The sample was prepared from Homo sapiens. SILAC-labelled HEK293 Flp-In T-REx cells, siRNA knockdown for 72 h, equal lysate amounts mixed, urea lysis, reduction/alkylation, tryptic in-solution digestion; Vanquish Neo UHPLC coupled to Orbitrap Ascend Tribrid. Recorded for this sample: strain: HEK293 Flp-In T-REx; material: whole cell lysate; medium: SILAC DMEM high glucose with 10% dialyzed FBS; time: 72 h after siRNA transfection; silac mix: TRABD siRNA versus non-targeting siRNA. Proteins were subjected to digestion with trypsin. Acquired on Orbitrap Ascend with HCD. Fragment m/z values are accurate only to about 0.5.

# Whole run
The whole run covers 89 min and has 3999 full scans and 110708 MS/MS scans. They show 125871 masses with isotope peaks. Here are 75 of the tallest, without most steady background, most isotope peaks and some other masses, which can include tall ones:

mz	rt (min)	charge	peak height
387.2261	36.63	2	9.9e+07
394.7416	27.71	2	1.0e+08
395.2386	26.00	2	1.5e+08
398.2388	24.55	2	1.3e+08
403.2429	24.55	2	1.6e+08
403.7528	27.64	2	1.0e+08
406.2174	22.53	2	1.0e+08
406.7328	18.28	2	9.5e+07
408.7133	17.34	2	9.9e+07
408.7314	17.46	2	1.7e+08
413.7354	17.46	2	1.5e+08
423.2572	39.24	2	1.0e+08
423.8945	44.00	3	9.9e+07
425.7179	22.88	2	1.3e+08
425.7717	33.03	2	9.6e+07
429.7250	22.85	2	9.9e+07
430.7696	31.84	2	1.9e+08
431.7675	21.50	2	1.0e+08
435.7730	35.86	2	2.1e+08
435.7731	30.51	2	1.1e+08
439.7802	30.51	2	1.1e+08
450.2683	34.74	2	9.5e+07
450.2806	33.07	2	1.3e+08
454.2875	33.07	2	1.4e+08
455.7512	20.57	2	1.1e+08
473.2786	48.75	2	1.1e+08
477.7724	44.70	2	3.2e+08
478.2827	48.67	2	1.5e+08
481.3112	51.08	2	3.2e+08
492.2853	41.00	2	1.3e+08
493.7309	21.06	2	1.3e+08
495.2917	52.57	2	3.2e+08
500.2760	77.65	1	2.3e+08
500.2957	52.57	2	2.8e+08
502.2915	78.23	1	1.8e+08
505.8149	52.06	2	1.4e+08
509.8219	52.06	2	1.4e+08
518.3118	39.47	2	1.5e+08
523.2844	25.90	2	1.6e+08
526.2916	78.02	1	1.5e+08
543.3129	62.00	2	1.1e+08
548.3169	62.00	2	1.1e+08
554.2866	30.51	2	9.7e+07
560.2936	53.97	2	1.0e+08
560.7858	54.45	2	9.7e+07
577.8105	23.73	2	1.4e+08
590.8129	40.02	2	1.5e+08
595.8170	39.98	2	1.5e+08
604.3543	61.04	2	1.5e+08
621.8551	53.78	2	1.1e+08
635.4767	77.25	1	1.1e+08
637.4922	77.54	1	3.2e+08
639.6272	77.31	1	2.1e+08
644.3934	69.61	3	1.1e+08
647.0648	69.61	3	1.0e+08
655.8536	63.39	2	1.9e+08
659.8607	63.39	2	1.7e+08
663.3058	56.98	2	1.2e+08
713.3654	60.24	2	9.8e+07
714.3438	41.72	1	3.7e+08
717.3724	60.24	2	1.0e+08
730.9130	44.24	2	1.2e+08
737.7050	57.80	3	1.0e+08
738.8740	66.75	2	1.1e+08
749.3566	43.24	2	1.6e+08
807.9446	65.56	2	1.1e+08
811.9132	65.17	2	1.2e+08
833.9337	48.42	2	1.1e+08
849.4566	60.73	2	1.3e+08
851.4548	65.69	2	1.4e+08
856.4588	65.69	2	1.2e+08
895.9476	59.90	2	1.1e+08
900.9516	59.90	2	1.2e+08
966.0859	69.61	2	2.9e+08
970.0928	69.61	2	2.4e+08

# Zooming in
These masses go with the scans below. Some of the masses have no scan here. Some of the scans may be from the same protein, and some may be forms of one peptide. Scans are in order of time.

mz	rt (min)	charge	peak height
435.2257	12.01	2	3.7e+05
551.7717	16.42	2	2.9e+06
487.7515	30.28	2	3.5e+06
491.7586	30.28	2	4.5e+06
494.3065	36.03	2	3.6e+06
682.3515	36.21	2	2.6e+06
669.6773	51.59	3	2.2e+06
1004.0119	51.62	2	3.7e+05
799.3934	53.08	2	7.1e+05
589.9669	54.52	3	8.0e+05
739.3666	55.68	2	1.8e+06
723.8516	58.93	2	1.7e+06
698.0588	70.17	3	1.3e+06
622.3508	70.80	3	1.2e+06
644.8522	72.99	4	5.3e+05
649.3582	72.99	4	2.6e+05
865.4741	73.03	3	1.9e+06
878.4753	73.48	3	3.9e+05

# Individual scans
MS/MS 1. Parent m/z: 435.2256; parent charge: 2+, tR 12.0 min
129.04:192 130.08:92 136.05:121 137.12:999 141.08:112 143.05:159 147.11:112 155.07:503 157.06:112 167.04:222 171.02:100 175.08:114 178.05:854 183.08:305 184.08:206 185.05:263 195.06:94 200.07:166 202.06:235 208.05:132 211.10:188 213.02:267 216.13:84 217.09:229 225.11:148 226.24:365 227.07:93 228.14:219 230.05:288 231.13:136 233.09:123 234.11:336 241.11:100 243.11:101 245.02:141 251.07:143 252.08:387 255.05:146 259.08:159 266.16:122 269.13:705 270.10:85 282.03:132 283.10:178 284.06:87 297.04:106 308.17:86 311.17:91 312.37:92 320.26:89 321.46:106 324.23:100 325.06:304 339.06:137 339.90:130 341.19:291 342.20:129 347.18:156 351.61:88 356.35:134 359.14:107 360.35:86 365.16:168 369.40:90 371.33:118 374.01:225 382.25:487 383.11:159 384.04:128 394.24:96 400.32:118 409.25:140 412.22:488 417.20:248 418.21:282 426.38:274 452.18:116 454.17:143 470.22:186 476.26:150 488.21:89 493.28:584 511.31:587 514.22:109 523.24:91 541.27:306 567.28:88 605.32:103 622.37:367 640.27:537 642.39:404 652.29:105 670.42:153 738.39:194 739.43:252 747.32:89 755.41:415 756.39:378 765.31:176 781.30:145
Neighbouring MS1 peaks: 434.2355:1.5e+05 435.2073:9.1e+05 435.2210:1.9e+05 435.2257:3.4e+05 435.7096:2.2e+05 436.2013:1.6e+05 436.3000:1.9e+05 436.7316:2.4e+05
Match: LNTAEDAK[+8.0142]
P(correct): 0.99
Protein: Ran GTPase-activating protein 1 (RANGAP1, P46060)
Annotated peaks: y1-H2O at 137.12 | y1 at 155.07 | a2 at 200.07 | b2-NH3 at 211.10 | y2 at 226.24 | b2 at 228.14 | b3-H2O at 311.17 | y3-NH3 at 324.23 | y3 at 341.19 | b4-H2O at 382.25 | b4-H2O+i at 383.11 | b4 at 400.32 | parent-H2O(2+) at 426.38 | y4 at 470.22 | b5-H2O at 511.31 | y5 at 541.27 | y6 at 642.39 | y7 at 756.39

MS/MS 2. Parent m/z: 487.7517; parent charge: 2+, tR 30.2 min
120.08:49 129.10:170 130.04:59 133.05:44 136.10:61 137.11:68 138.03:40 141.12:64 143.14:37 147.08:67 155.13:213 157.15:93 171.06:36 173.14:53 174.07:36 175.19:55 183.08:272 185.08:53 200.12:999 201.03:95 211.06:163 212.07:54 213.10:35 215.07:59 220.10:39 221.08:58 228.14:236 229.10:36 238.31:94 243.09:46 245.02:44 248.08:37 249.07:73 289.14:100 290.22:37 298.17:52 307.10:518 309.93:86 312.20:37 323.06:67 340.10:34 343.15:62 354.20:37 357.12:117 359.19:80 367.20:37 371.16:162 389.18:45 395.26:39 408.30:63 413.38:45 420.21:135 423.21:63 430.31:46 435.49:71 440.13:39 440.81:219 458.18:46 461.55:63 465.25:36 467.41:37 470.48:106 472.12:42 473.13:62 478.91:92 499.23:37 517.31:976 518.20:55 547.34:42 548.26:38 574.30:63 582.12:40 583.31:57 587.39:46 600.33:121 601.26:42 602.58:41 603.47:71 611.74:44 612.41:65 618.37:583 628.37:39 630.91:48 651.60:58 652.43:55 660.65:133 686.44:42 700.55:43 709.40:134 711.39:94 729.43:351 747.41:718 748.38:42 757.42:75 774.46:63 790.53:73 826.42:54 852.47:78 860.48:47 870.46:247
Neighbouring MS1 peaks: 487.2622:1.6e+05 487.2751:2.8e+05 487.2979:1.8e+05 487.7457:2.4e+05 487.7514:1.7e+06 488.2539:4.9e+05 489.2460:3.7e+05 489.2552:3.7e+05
Match: NLETPLC[+57.0215]K
P(correct): 0.99
Protein: Adenylate kinase 2, mitochondrial (AK2, P54819)
Annotated peaks: y1-H2O at 129.10 | y1 at 147.08 | a2 at 200.12 | b2-NH3 at 211.06 | b2 at 228.14 | y2-H2O at 289.14 | y2 at 307.10 | y5(2+) at 309.93 | b3-NH3 at 340.10 | b3 at 357.12 | y3 at 420.21 | b4 at 458.18 | parent-H2O(2+) at 478.91 | y4 at 517.31 | y4+i at 518.20 | y5-H2O at 600.33 | y5 at 618.37 | y6 at 747.41 | y6+i at 748.38 | y7 at 860.48

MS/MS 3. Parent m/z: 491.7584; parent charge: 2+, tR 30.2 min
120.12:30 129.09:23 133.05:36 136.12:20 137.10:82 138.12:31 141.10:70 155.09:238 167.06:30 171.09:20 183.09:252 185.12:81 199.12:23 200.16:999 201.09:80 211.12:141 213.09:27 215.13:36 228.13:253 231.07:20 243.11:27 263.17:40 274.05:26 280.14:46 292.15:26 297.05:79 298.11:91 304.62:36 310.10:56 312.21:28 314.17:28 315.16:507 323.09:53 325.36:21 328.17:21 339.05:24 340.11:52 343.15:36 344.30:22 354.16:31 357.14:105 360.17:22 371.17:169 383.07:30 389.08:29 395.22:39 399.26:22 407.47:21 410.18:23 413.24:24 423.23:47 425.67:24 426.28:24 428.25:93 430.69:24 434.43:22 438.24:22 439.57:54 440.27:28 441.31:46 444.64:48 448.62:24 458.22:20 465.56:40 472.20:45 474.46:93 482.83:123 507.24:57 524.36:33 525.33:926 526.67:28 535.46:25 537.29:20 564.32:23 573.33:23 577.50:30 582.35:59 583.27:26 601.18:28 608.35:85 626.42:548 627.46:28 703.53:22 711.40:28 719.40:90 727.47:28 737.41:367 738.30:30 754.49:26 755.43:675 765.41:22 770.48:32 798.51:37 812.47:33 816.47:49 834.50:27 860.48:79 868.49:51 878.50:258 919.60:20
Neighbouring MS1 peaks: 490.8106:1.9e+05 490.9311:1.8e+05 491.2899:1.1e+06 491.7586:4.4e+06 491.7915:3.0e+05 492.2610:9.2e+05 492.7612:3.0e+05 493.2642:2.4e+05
Against scan 2, the neutral mass is about 8.01 Da heavier. The peaks in common include scan 2's b2, b3 and b4. Shifted by that mass: scan 2's y1 to 155.09, y2 to 315.16, y3 to 428.25, y4 to 525.33, y5 to 626.42.
Match: NLETPLC[+57.0215]K[+8.0142]
P(correct): 0.99
Protein: Adenylate kinase 2, mitochondrial (AK2, P54819)
Annotated peaks: y1-H2O at 137.10 | y1 at 155.09 | a2 at 200.16 | b2-NH3 at 211.12 | b2 at 228.13 | y2-NH3 at 298.11 | y2 at 315.16 | b3-NH3 at 340.11 | b3 at 357.14 | y3 at 428.25 | b4-H2O at 440.27 | b4 at 458.22 | parent-H2O(2+) at 482.83 | y4 at 525.33 | b5-H2O at 537.29 | y5-H2O at 608.35 | y5 at 626.42 | y5+i at 627.46 | y6 at 755.43 | y7 at 868.49

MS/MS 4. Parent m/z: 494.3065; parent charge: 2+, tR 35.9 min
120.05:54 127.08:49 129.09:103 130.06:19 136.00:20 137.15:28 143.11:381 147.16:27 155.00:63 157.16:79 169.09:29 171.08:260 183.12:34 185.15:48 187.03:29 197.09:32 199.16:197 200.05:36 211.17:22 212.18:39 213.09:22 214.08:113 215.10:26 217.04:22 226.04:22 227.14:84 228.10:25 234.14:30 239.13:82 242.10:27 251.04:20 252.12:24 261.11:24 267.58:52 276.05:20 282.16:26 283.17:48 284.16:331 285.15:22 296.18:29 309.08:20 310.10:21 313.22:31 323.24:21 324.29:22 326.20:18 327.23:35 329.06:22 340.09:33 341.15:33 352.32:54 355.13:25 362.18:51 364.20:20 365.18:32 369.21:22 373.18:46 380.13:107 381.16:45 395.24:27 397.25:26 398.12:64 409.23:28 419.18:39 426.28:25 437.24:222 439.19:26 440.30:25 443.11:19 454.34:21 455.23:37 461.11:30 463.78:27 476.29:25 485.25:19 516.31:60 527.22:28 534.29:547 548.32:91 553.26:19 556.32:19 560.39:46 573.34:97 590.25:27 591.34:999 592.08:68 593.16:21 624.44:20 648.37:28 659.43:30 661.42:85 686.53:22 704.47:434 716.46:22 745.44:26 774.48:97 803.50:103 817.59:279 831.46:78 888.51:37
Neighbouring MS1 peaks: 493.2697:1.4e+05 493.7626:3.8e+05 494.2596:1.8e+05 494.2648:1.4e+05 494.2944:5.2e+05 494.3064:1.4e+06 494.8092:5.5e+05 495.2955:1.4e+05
Match: AVLLGPPGAGK[+8.0142]
P(correct): 0.99
Protein: Adenylate kinase 2, mitochondrial (AK2, P54819)
Annotated peaks: a2 at 143.11 | b2 at 171.08 | y2 at 212.18 | y3 at 283.17 | b3 at 284.16 | y4 at 340.09 | b4 at 397.25 | y5 at 437.24 | b5 at 454.34 | y6 at 534.29 | y7-H2O at 573.34 | y7 at 591.34 | b7 at 648.37 | y8 at 704.47 | y9 at 817.59

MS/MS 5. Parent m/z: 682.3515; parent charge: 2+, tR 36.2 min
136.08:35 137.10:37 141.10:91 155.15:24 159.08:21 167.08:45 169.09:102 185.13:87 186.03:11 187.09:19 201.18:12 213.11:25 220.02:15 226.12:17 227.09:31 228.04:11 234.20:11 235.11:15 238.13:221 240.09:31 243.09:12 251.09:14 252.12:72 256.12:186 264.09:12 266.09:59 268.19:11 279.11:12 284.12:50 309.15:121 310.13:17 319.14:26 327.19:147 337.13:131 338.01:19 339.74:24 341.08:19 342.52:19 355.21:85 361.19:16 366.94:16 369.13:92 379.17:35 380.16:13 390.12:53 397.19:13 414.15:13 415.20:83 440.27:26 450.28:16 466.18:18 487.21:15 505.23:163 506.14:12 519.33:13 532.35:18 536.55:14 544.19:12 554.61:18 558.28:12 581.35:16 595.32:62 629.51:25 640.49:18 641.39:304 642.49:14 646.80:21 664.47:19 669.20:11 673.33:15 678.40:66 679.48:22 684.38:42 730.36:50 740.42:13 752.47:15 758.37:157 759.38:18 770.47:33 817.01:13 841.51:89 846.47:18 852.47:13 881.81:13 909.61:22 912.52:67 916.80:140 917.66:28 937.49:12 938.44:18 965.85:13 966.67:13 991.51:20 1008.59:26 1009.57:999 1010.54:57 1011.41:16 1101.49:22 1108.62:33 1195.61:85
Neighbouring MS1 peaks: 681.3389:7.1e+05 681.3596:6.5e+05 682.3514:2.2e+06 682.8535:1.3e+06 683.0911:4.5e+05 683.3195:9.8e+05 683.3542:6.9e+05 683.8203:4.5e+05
Match: APSVPAAEPEYPK[+8.0142]
P(correct): 0.99
Protein: Adenylate kinase 2, mitochondrial (AK2, P54819)
Annotated peaks: immonium Y at 136.08 | y1-H2O at 137.10 | a2 at 141.10 | y1 at 155.15 | b2 at 169.09 | b3-H2O at 238.13 | y2 at 252.12 | b3 at 256.12 | a4 at 327.19 | b4-H2O at 337.13 | b4 at 355.21 | y3 at 415.20 | y9(2+) or b6-H2O at 505.23 | y5 at 641.39 | y5+i at 642.49 | y12(2+) at 646.80 | y6 at 770.47 | y7 at 841.51 | y8 at 912.52 | y9 at 1009.57 | y9+i at 1010.54 | y10 at 1108.62 | y11 at 1195.61

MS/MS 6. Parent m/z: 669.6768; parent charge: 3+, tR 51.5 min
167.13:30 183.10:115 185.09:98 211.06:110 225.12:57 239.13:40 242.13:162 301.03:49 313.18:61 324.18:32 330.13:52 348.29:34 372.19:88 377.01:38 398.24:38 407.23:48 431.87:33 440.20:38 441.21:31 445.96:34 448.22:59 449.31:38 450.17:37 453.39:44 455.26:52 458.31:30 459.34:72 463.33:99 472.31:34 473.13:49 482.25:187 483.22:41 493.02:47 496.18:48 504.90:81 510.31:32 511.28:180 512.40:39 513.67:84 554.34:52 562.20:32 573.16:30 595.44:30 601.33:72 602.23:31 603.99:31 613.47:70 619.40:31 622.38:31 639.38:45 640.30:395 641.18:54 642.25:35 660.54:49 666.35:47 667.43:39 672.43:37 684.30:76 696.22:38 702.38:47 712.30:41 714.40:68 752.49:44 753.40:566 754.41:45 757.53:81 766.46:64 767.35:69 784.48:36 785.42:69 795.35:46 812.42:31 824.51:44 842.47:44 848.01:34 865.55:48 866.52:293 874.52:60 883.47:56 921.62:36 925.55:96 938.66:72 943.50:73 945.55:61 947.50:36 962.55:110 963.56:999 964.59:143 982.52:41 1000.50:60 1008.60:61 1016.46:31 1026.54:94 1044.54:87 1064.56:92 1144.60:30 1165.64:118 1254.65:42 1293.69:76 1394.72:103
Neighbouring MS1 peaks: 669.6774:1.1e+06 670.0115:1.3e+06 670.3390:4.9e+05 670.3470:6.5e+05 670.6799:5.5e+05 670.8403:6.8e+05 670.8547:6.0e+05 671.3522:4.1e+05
Match: LQAYHTQTTPLIEYYR[+10.0083]
P(correct): 0.99
Protein: Adenylate kinase 2, mitochondrial (AK2, P54819)
Annotated peaks: y1-H2O at 167.13 | y1 at 185.09 | b2-NH3 at 225.12 | b2 at 242.13 | b3 at 313.18 | y2 at 348.29 | b8-H2O(2+) at 463.33 | b8(2+) at 472.31 | y7(2+) at 482.25 | y3 at 511.28 | y3+i at 512.40 | b5 at 613.47 | y4 at 640.30 | y4+i at 641.18 | b6 at 714.40 | y5 at 753.40 | y5+i at 754.41 | y12-H2O(2+) at 757.53 | y12(2+) at 766.46 | b7 at 842.47 | y13(2+) at 848.01 | y6 at 866.52 | y14(2+) at 883.47 | b8-H2O at 925.55 | b8 at 943.50 | y7-H2O at 945.55 | y15(2+) at 947.50 | y7 at 963.56 | y7+i at 964.59 | b9-H2O at 1026.54 | b9 at 1044.54 | y8 at 1064.56 | y9 at 1165.64 | b11 at 1254.65 | y10 at 1293.69 | y11 at 1394.72

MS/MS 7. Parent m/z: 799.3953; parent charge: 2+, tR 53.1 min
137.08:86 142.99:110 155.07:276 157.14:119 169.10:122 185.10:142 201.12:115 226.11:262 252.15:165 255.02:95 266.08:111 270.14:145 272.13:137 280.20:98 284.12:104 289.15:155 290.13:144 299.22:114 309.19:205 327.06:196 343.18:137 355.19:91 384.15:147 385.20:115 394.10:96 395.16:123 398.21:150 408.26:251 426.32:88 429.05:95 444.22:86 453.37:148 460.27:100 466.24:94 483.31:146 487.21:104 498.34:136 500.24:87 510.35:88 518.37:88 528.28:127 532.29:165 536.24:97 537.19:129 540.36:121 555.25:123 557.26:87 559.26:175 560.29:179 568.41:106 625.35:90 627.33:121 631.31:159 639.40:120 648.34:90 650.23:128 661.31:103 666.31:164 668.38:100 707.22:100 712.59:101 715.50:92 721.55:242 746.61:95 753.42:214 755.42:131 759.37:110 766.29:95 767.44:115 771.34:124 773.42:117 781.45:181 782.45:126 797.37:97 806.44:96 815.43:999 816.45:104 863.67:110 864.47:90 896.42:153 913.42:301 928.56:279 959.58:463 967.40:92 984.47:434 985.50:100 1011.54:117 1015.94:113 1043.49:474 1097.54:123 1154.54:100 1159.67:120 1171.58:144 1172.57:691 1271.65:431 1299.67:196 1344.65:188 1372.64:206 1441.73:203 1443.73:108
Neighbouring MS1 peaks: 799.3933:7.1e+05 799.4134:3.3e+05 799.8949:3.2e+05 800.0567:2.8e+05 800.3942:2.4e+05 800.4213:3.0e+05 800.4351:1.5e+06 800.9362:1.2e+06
Match: GPATVEDLPSAFEEK[+8.0142]
P(correct): 0.99
Protein: PDZ domain-containing protein GIPC1 (GIPC1, O14908)
Annotated peaks: b2-H2O or y1-H2O at 137.08 | y1 or b2 at 155.07 | b3 at 226.11 | y2 at 284.12 | a4 at 299.22 | b4-H2O at 309.19 | b4 at 327.06 | y3-H2O at 395.16 | a5 at 398.21 | b5-H2O at 408.26 | b5 at 426.32 | b6-H2O at 537.19 | b6 at 555.25 | y4 at 560.29 | y5 at 631.31 | y7-H2O at 797.37 | y7 at 815.43 | y7+i at 816.45 | y8 at 928.56 | b10 at 967.40 | y9 at 1043.49 | y10-H2O at 1154.54 | y10 at 1172.57 | y11 at 1271.65 | y12 at 1372.64 | y13 at 1443.73

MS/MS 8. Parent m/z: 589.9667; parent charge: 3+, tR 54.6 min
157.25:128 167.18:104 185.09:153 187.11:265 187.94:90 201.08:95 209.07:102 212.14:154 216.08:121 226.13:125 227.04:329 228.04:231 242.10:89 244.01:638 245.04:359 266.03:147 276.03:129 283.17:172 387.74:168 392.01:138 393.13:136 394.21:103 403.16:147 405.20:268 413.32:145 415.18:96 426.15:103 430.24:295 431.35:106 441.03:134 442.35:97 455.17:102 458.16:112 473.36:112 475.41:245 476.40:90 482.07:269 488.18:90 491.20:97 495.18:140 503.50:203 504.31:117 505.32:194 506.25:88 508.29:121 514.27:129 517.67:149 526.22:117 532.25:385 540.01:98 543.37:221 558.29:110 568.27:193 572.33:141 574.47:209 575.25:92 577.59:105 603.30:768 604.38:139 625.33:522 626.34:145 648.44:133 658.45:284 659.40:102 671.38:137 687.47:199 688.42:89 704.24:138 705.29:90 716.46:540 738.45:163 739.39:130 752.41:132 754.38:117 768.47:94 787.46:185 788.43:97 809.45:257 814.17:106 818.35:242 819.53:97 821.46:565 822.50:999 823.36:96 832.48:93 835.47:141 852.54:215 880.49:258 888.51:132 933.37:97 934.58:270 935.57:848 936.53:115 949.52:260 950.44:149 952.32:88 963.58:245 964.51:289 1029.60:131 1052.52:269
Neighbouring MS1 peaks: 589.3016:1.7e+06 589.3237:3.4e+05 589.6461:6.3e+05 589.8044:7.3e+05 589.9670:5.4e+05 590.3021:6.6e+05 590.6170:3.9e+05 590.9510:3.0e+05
Match: NR[+10.0083]LENDGATALAEAFR[+10.0083]
P(correct): 0.99
Protein: Ran GTPase-activating protein 1 (RANGAP1, P46060)
Annotated peaks: y1 at 185.09 | b7(2+) at 405.20 | b8(2+) at 441.03 | b4-H2O at 505.32 | y4-H2O at 514.27 | y4 at 532.25 | y5 at 603.30 | y5+i at 604.38 | y6 at 716.46 | b6 at 752.41 | y7 at 787.46 | y7+i at 788.43 | b7 at 809.45 | b8 at 880.49 | y8 at 888.51 | b10 at 1052.52

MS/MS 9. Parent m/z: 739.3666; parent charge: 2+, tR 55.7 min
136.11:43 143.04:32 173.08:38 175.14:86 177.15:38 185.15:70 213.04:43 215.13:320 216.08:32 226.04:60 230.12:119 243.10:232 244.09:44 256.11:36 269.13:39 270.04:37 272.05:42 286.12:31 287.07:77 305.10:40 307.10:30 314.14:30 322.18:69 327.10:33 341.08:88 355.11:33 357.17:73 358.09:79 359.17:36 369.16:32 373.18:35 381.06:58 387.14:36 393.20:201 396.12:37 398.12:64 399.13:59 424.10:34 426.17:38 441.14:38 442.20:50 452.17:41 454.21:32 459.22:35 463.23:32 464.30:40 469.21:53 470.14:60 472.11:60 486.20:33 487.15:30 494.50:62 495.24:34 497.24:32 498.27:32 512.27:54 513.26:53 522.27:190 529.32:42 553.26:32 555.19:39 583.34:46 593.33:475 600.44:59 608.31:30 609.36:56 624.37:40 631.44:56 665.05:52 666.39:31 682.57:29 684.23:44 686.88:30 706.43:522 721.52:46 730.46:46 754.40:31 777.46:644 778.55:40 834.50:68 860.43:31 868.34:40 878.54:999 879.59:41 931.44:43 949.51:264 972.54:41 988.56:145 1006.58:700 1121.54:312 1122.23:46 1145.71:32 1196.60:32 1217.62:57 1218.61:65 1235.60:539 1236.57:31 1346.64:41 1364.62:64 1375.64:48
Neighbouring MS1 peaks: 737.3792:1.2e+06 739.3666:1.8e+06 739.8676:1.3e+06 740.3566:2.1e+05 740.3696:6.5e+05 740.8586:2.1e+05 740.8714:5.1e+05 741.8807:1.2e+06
Match: LENDGATALAEAFR
P(correct): 0.99
Protein: Ran GTPase-activating protein 1 (RANGAP1, P46060)
Annotated peaks: y1 at 175.14 | a2 at 215.13 | b2 at 243.10 | y2 at 322.18 | b3 at 357.17 | y3 at 393.20 | b4-H2O at 454.21 | b4 at 472.11 | b5-NH3 at 512.27 | y4 at 522.27 | b5 at 529.32 | y5 at 593.33 | b7-NH3 at 684.23 | y6 at 706.43 | b8-H2O at 754.40 | y7 at 777.46 | y7+i at 778.55 | y8-H2O at 860.43 | b9-NH3 at 868.34 | y8 at 878.54 | y8+i at 879.59 | y9-H2O at 931.44 | y9 at 949.51 | y10-H2O at 988.56 | y10 at 1006.58 | y11 at 1121.54 | y12-H2O at 1217.62 | y12-NH3 at 1218.61 | y12 at 1235.60 | y12+i at 1236.57 | y13-H2O at 1346.64 | y13 at 1364.62

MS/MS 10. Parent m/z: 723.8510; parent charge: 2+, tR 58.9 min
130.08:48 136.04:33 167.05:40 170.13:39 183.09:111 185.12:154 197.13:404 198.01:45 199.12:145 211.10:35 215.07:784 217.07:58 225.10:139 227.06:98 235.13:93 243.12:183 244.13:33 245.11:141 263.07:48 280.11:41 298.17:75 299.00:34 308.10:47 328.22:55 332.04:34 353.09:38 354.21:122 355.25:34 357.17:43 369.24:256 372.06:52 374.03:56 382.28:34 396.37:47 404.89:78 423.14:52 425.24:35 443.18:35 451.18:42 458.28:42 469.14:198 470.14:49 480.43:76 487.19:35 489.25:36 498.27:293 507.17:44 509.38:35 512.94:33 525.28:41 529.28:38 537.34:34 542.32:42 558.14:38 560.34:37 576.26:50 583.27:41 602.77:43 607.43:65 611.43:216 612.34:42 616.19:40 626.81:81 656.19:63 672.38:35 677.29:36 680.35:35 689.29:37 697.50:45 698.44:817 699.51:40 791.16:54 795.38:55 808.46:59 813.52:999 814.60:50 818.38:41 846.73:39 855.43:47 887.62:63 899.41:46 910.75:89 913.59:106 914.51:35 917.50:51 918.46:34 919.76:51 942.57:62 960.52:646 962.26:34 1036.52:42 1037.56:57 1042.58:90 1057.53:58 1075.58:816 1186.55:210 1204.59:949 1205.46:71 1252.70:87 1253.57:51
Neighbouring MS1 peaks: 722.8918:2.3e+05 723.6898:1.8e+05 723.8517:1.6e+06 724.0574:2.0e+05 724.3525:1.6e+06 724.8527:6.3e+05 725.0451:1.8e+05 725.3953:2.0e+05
Match: EIEDFDSLEALR[+10.0083]
P(correct): 0.99
Protein: Ran GTPase-activating protein 1 (RANGAP1, P46060)
Annotated peaks: y1 at 185.12 | a2 at 215.07 | b2-H2O at 225.10 | b2 at 243.12 | y2 at 298.17 | b3-H2O at 354.21 | b3-H2O+i at 355.25 | y3 at 369.24 | b4-H2O at 469.14 | b4-H2O+i at 470.14 | b4 at 487.19 | y4 at 498.27 | y5 at 611.43 | y5+i at 612.34 | b5-H2O at 616.19 | y6-H2O at 680.35 | y6 at 698.44 | y6+i at 699.51 | y7-H2O at 795.38 | y7 at 813.52 | y7+i at 814.60 | b7-H2O at 818.38 | y8-H2O at 942.57 | y8 at 960.52 | y9-H2O at 1057.53 | y9 at 1075.58 | y10-H2O at 1186.55 | y10 at 1204.59 | y10+i at 1205.46

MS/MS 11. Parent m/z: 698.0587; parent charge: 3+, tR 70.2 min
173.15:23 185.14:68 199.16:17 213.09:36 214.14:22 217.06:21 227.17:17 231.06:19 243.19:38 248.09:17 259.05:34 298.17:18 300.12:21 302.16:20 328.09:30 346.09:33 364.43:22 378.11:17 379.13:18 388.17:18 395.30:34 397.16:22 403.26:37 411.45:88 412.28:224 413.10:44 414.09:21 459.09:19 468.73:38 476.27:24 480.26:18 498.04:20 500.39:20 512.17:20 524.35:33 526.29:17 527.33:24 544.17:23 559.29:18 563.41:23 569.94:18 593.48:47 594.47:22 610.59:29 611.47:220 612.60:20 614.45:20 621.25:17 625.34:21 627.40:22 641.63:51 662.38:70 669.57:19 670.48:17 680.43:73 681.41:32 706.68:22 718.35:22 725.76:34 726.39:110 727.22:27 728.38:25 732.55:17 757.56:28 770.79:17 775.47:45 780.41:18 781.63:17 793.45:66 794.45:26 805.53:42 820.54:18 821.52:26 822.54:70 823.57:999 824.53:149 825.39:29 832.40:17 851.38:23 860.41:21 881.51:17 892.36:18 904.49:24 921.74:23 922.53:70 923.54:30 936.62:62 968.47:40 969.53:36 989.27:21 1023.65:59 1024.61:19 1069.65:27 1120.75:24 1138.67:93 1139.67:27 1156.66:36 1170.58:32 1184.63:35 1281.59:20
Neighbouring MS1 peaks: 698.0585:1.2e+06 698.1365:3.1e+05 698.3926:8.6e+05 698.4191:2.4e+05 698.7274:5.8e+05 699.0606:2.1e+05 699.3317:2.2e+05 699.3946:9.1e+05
Match: EK[+8.0142]LDSVIEFSIPDSLLIR[+10.0083]
P(correct): 0.99
Protein: Adenylate kinase 2, mitochondrial (AK2, P54819)
Annotated peaks: y1 at 185.14 | y3 at 411.45 | y7(2+) at 412.28 | b4-H2O at 476.27 | y4 at 524.35 | b5-H2O at 563.41 | y5-H2O at 593.48 | y5 at 611.47 | y5+i at 612.60 | b6-H2O at 662.38 | b6 at 680.43 | b6+i at 681.41 | y6 at 726.39 | y6+i at 727.22 | b7-H2O at 775.47 | b7 at 793.45 | b7+i at 794.45 | y7-H2O at 805.53 | y7 at 823.57 | y7+i at 824.53 | b8-H2O at 904.49 | b8 at 922.53 | b8+i at 923.54 | y8 at 936.62 | y9 at 1023.65 | y9+i at 1024.61 | b9 at 1069.65 | b10-H2O at 1138.67 | b10-H2O+i at 1139.67 | b10 at 1156.66

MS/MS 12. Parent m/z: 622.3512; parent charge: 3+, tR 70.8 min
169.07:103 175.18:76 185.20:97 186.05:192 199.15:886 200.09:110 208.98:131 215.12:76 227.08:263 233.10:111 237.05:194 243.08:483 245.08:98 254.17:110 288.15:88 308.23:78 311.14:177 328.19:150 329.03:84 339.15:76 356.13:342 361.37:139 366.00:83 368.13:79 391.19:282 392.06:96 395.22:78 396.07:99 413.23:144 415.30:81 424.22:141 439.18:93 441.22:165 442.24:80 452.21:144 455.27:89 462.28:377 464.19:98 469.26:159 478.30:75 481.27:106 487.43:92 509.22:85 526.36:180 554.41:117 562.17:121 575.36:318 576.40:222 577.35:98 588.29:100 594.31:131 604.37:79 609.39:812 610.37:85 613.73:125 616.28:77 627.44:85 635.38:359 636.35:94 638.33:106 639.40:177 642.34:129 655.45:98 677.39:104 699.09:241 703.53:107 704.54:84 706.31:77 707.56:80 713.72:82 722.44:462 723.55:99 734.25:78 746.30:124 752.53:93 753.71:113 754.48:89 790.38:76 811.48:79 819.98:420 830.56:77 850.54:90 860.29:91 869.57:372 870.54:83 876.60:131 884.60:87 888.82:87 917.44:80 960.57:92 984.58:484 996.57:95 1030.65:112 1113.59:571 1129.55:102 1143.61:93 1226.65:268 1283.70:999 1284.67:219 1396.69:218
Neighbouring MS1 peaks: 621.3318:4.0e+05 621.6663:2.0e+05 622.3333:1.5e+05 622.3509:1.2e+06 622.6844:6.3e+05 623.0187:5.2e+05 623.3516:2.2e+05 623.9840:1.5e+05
Match: LLGGQIGLEDFIFAHVK[+8.0142]
P(correct): 0.95
Lower-ranked matches: LLGGQLGLEDFIFAHVK[+8.0142] [0.05]
Protein: PDZ domain-containing protein GIPC1 (GIPC1, O14908) (or a close relative)
Annotated peaks, taking the likeliest candidate: a2 at 199.15 | b2 at 227.08 | y2 at 254.17 | y3 at 391.19 | y3+i at 392.06 | b9(2+) at 441.22 | b5-NH3 at 452.21 | y4 at 462.28 | b5 at 469.26 | a6 at 554.41 | y5 at 609.39 | y5+i at 610.37 | parent-H2O(3+) at 616.28 | b7 at 639.40 | y11(2+) at 642.34 | y12(2+) at 699.09 | y6 at 722.44 | y6+i at 723.55 | b8 at 752.53 | y15(2+) at 819.98 | y7 at 869.57 | y7+i at 870.54 | y16(2+) at 876.60 | y8 at 984.58 | b10 at 996.57 | y9 at 1113.59 | b11 at 1143.61 | y10 at 1226.65 | y11 at 1283.70 | y11+i at 1284.67 | y12 at 1396.69

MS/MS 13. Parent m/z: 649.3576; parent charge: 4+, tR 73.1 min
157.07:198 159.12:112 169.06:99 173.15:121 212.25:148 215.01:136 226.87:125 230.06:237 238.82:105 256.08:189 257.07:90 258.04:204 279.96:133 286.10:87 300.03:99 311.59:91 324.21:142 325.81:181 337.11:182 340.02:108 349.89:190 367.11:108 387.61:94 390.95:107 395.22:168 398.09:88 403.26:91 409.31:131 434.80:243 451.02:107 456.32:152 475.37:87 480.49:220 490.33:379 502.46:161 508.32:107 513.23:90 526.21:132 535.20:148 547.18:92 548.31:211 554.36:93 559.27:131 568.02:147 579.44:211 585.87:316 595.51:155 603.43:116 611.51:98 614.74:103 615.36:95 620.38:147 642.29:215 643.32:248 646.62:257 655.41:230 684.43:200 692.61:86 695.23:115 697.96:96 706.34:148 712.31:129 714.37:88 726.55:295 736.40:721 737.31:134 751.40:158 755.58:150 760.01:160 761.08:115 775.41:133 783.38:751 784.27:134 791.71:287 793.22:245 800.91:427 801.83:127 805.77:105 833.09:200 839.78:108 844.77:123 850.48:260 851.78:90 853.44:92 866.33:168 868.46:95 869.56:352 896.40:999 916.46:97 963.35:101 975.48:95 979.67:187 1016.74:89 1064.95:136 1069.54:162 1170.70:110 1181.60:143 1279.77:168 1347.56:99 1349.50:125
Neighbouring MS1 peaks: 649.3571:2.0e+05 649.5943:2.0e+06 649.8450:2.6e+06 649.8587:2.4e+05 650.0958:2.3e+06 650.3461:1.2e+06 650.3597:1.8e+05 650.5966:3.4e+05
Match: ALAPLLLAFVTK[+8.0142]PNSALESC[+57.0215]SFAR[+10.0083]
P(correct): 0.90
Protein: Ran GTPase-activating protein 1 (RANGAP1, P46060)
Annotated peaks: a2 at 157.07 | y2 or b3 at 256.08 | y3 at 403.26 | y4 at 490.33 | b6 at 579.44 | b7 at 692.61 | y7 at 866.33 | y16(2+) at 916.46

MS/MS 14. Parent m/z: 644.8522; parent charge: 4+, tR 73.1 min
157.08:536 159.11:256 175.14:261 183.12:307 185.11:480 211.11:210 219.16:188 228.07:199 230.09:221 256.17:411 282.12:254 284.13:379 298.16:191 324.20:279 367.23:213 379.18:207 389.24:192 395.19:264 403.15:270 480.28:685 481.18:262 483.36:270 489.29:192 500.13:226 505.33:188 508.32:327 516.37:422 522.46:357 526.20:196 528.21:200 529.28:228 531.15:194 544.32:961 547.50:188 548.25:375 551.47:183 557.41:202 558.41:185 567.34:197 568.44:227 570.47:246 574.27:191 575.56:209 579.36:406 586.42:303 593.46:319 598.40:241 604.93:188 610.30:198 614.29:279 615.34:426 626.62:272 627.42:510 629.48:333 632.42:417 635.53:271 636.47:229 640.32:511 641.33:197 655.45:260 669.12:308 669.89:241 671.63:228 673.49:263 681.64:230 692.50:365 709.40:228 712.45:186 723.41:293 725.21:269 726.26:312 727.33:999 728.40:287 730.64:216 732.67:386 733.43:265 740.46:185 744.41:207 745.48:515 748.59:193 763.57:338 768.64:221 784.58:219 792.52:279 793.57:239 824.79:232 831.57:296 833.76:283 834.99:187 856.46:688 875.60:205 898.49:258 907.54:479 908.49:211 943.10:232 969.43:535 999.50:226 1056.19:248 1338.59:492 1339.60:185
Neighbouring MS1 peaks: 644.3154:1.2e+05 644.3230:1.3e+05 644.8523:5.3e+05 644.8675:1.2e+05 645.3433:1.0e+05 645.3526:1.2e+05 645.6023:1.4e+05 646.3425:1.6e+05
Compared with scan 13, this peptide measures about 18.02 Da lighter. The peaks in common include that scan's b6 and b7. Moved by the same mass, divided by the ion's charge: that scan's y16(2+) to 907.54.
Match: ALAPLLLAFVTKPNSALESC[+57.0215]SFAR
P(correct): 0.99
Protein: Ran GTPase-activating protein 1 (RANGAP1, P46060)
Annotated peaks: y1-H2O or a2 at 157.08 | y1 at 175.14 | b2 at 185.11 | b3 at 256.17 | y4 at 480.28 | y4+i at 481.18 | b6 at 579.36 | y5 at 640.32 | y5+i at 641.33 | b7 at 692.50 | y6 at 727.33 | y6+i at 728.40 | b8-H2O at 745.48 | b8 at 763.57 | y14(2+) at 784.58 | y7 at 856.46 | y16(2+) at 907.54 | y17(2+) at 943.10 | y8 at 969.43 | y18(2+) at 999.50 | y19(2+) at 1056.19 | y12 at 1338.59 | y12+i at 1339.60

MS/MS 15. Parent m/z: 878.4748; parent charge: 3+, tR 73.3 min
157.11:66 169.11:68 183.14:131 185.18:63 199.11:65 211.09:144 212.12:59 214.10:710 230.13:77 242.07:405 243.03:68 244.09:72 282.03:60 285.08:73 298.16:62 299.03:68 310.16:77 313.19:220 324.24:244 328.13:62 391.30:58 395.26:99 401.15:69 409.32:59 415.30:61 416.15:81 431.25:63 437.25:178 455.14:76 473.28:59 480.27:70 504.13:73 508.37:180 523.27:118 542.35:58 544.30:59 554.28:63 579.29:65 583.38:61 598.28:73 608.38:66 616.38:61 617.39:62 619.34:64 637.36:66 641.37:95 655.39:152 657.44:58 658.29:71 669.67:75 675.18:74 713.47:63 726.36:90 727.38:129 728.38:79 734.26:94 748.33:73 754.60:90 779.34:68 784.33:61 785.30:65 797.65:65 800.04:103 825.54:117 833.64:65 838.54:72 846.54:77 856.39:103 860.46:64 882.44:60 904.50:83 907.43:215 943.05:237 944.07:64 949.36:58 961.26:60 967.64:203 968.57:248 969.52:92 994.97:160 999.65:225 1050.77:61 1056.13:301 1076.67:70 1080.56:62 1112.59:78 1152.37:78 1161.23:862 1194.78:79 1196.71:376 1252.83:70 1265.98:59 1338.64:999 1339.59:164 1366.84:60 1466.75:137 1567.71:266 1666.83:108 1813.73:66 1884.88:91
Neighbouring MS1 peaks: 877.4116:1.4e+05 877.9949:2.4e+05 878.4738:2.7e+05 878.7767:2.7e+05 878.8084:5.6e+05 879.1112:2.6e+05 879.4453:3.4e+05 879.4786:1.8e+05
Against scan 14, the neutral mass is about 57.02 Da heavier. The peaks in common include scan 14's y6, y7, y12, y14(2+), y16(2+), y17(2+), y18(2+) and y19(2+). Moved by the same mass: scan 14's b2 to 242.07, b3 to 313.19.
Match: [+57.0215]-ALAPLLLAFVTKPNSALESC[+57.0215]SFAR
P(correct): 0.65
Protein: Ran GTPase-activating protein 1 (RANGAP1, P46060), if the peptide is right
Annotated peaks: a2 at 214.10 | b2 at 242.07 | b3 at 313.19 | y4 at 480.27 | b5 at 523.27 | a6 at 608.38 | y6 at 727.38 | y6+i at 728.38 | y13(2+) at 734.26 | y14(2+) at 784.33 | b15(2+) at 797.65 | y7 at 856.39 | y16(2+) at 907.43 | y17(2+) at 943.05 | b9 at 967.64 | y18(2+) at 999.65 | y19(2+) at 1056.13 | y21(2+) at 1161.23 | b22(2+) at 1194.78 | y22(2+) at 1196.71 | y12 at 1338.64 | y12+i at 1339.59 | y13 at 1466.75 | y14 at 1567.71 | y15 at 1666.83 | y17 at 1884.88

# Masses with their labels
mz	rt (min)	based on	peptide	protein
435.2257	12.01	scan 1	LNTAEDAK[+8.0142]	RANGAP1
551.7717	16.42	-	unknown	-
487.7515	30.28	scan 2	NLETPLC[+57.0215]K	AK2
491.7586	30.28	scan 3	NLETPLC[+57.0215]K[+8.0142]	AK2
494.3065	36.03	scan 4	AVLLGPPGAGK[+8.0142]	AK2
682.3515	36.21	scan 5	APSVPAAEPEYPK[+8.0142]	AK2
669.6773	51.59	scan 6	LQAYHTQTTPLIEYYR[+10.0083]	AK2
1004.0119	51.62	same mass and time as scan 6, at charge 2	LQAYHTQTTPLIEYYR[+10.0083]	AK2
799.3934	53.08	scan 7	GPATVEDLPSAFEEK[+8.0142]	GIPC1
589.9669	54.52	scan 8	NR[+10.0083]LENDGATALAEAFR[+10.0083]	RANGAP1
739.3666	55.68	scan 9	LENDGATALAEAFR	RANGAP1
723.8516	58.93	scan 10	EIEDFDSLEALR[+10.0083]	RANGAP1
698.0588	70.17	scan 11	EK[+8.0142]LDSVIEFSIPDSLLIR[+10.0083]	AK2
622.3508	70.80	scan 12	LLGGQIGLEDFIFAHVK[+8.0142]	GIPC1 (or a close relative)
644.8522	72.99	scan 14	ALAPLLLAFVTKPNSALESC[+57.0215]SFAR	RANGAP1
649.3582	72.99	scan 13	ALAPLLLAFVTK[+8.0142]PNSALESC[+57.0215]SFAR[+10.0083]	RANGAP1
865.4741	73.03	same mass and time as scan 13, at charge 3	ALAPLLLAFVTK[+8.0142]PNSALESC[+57.0215]SFAR[+10.0083]	RANGAP1
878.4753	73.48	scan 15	[+57.0215]-ALAPLLLAFVTKPNSALESC[+57.0215]SFAR (uncertain)	RANGAP1, if the peptide is right

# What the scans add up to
- Scans 1, 8, 9, 10, 13 and 14: 5 peptides of Ran GTPase-activating protein 1 (RANGAP1, P46060). These scans cover residues 32-39, 44-55, 190-205 and 554-577 of its 587 residues. Scan 15 may belong here too.
- Scans 2, 3, 4, 5, 6 and 11: 5 peptides of Adenylate kinase 2, mitochondrial (AK2, P54819). These scans cover residues 2-14, 18-28, 86-93, 120-137 and 187-202 of its 239 residues.
- Scans 7 and 12: 2 peptides of PDZ domain-containing protein GIPC1 (GIPC1, O14908). These scans cover residues 112-128 and 249-263 of its 333 residues. 1 of the peptides could also come from a close relative.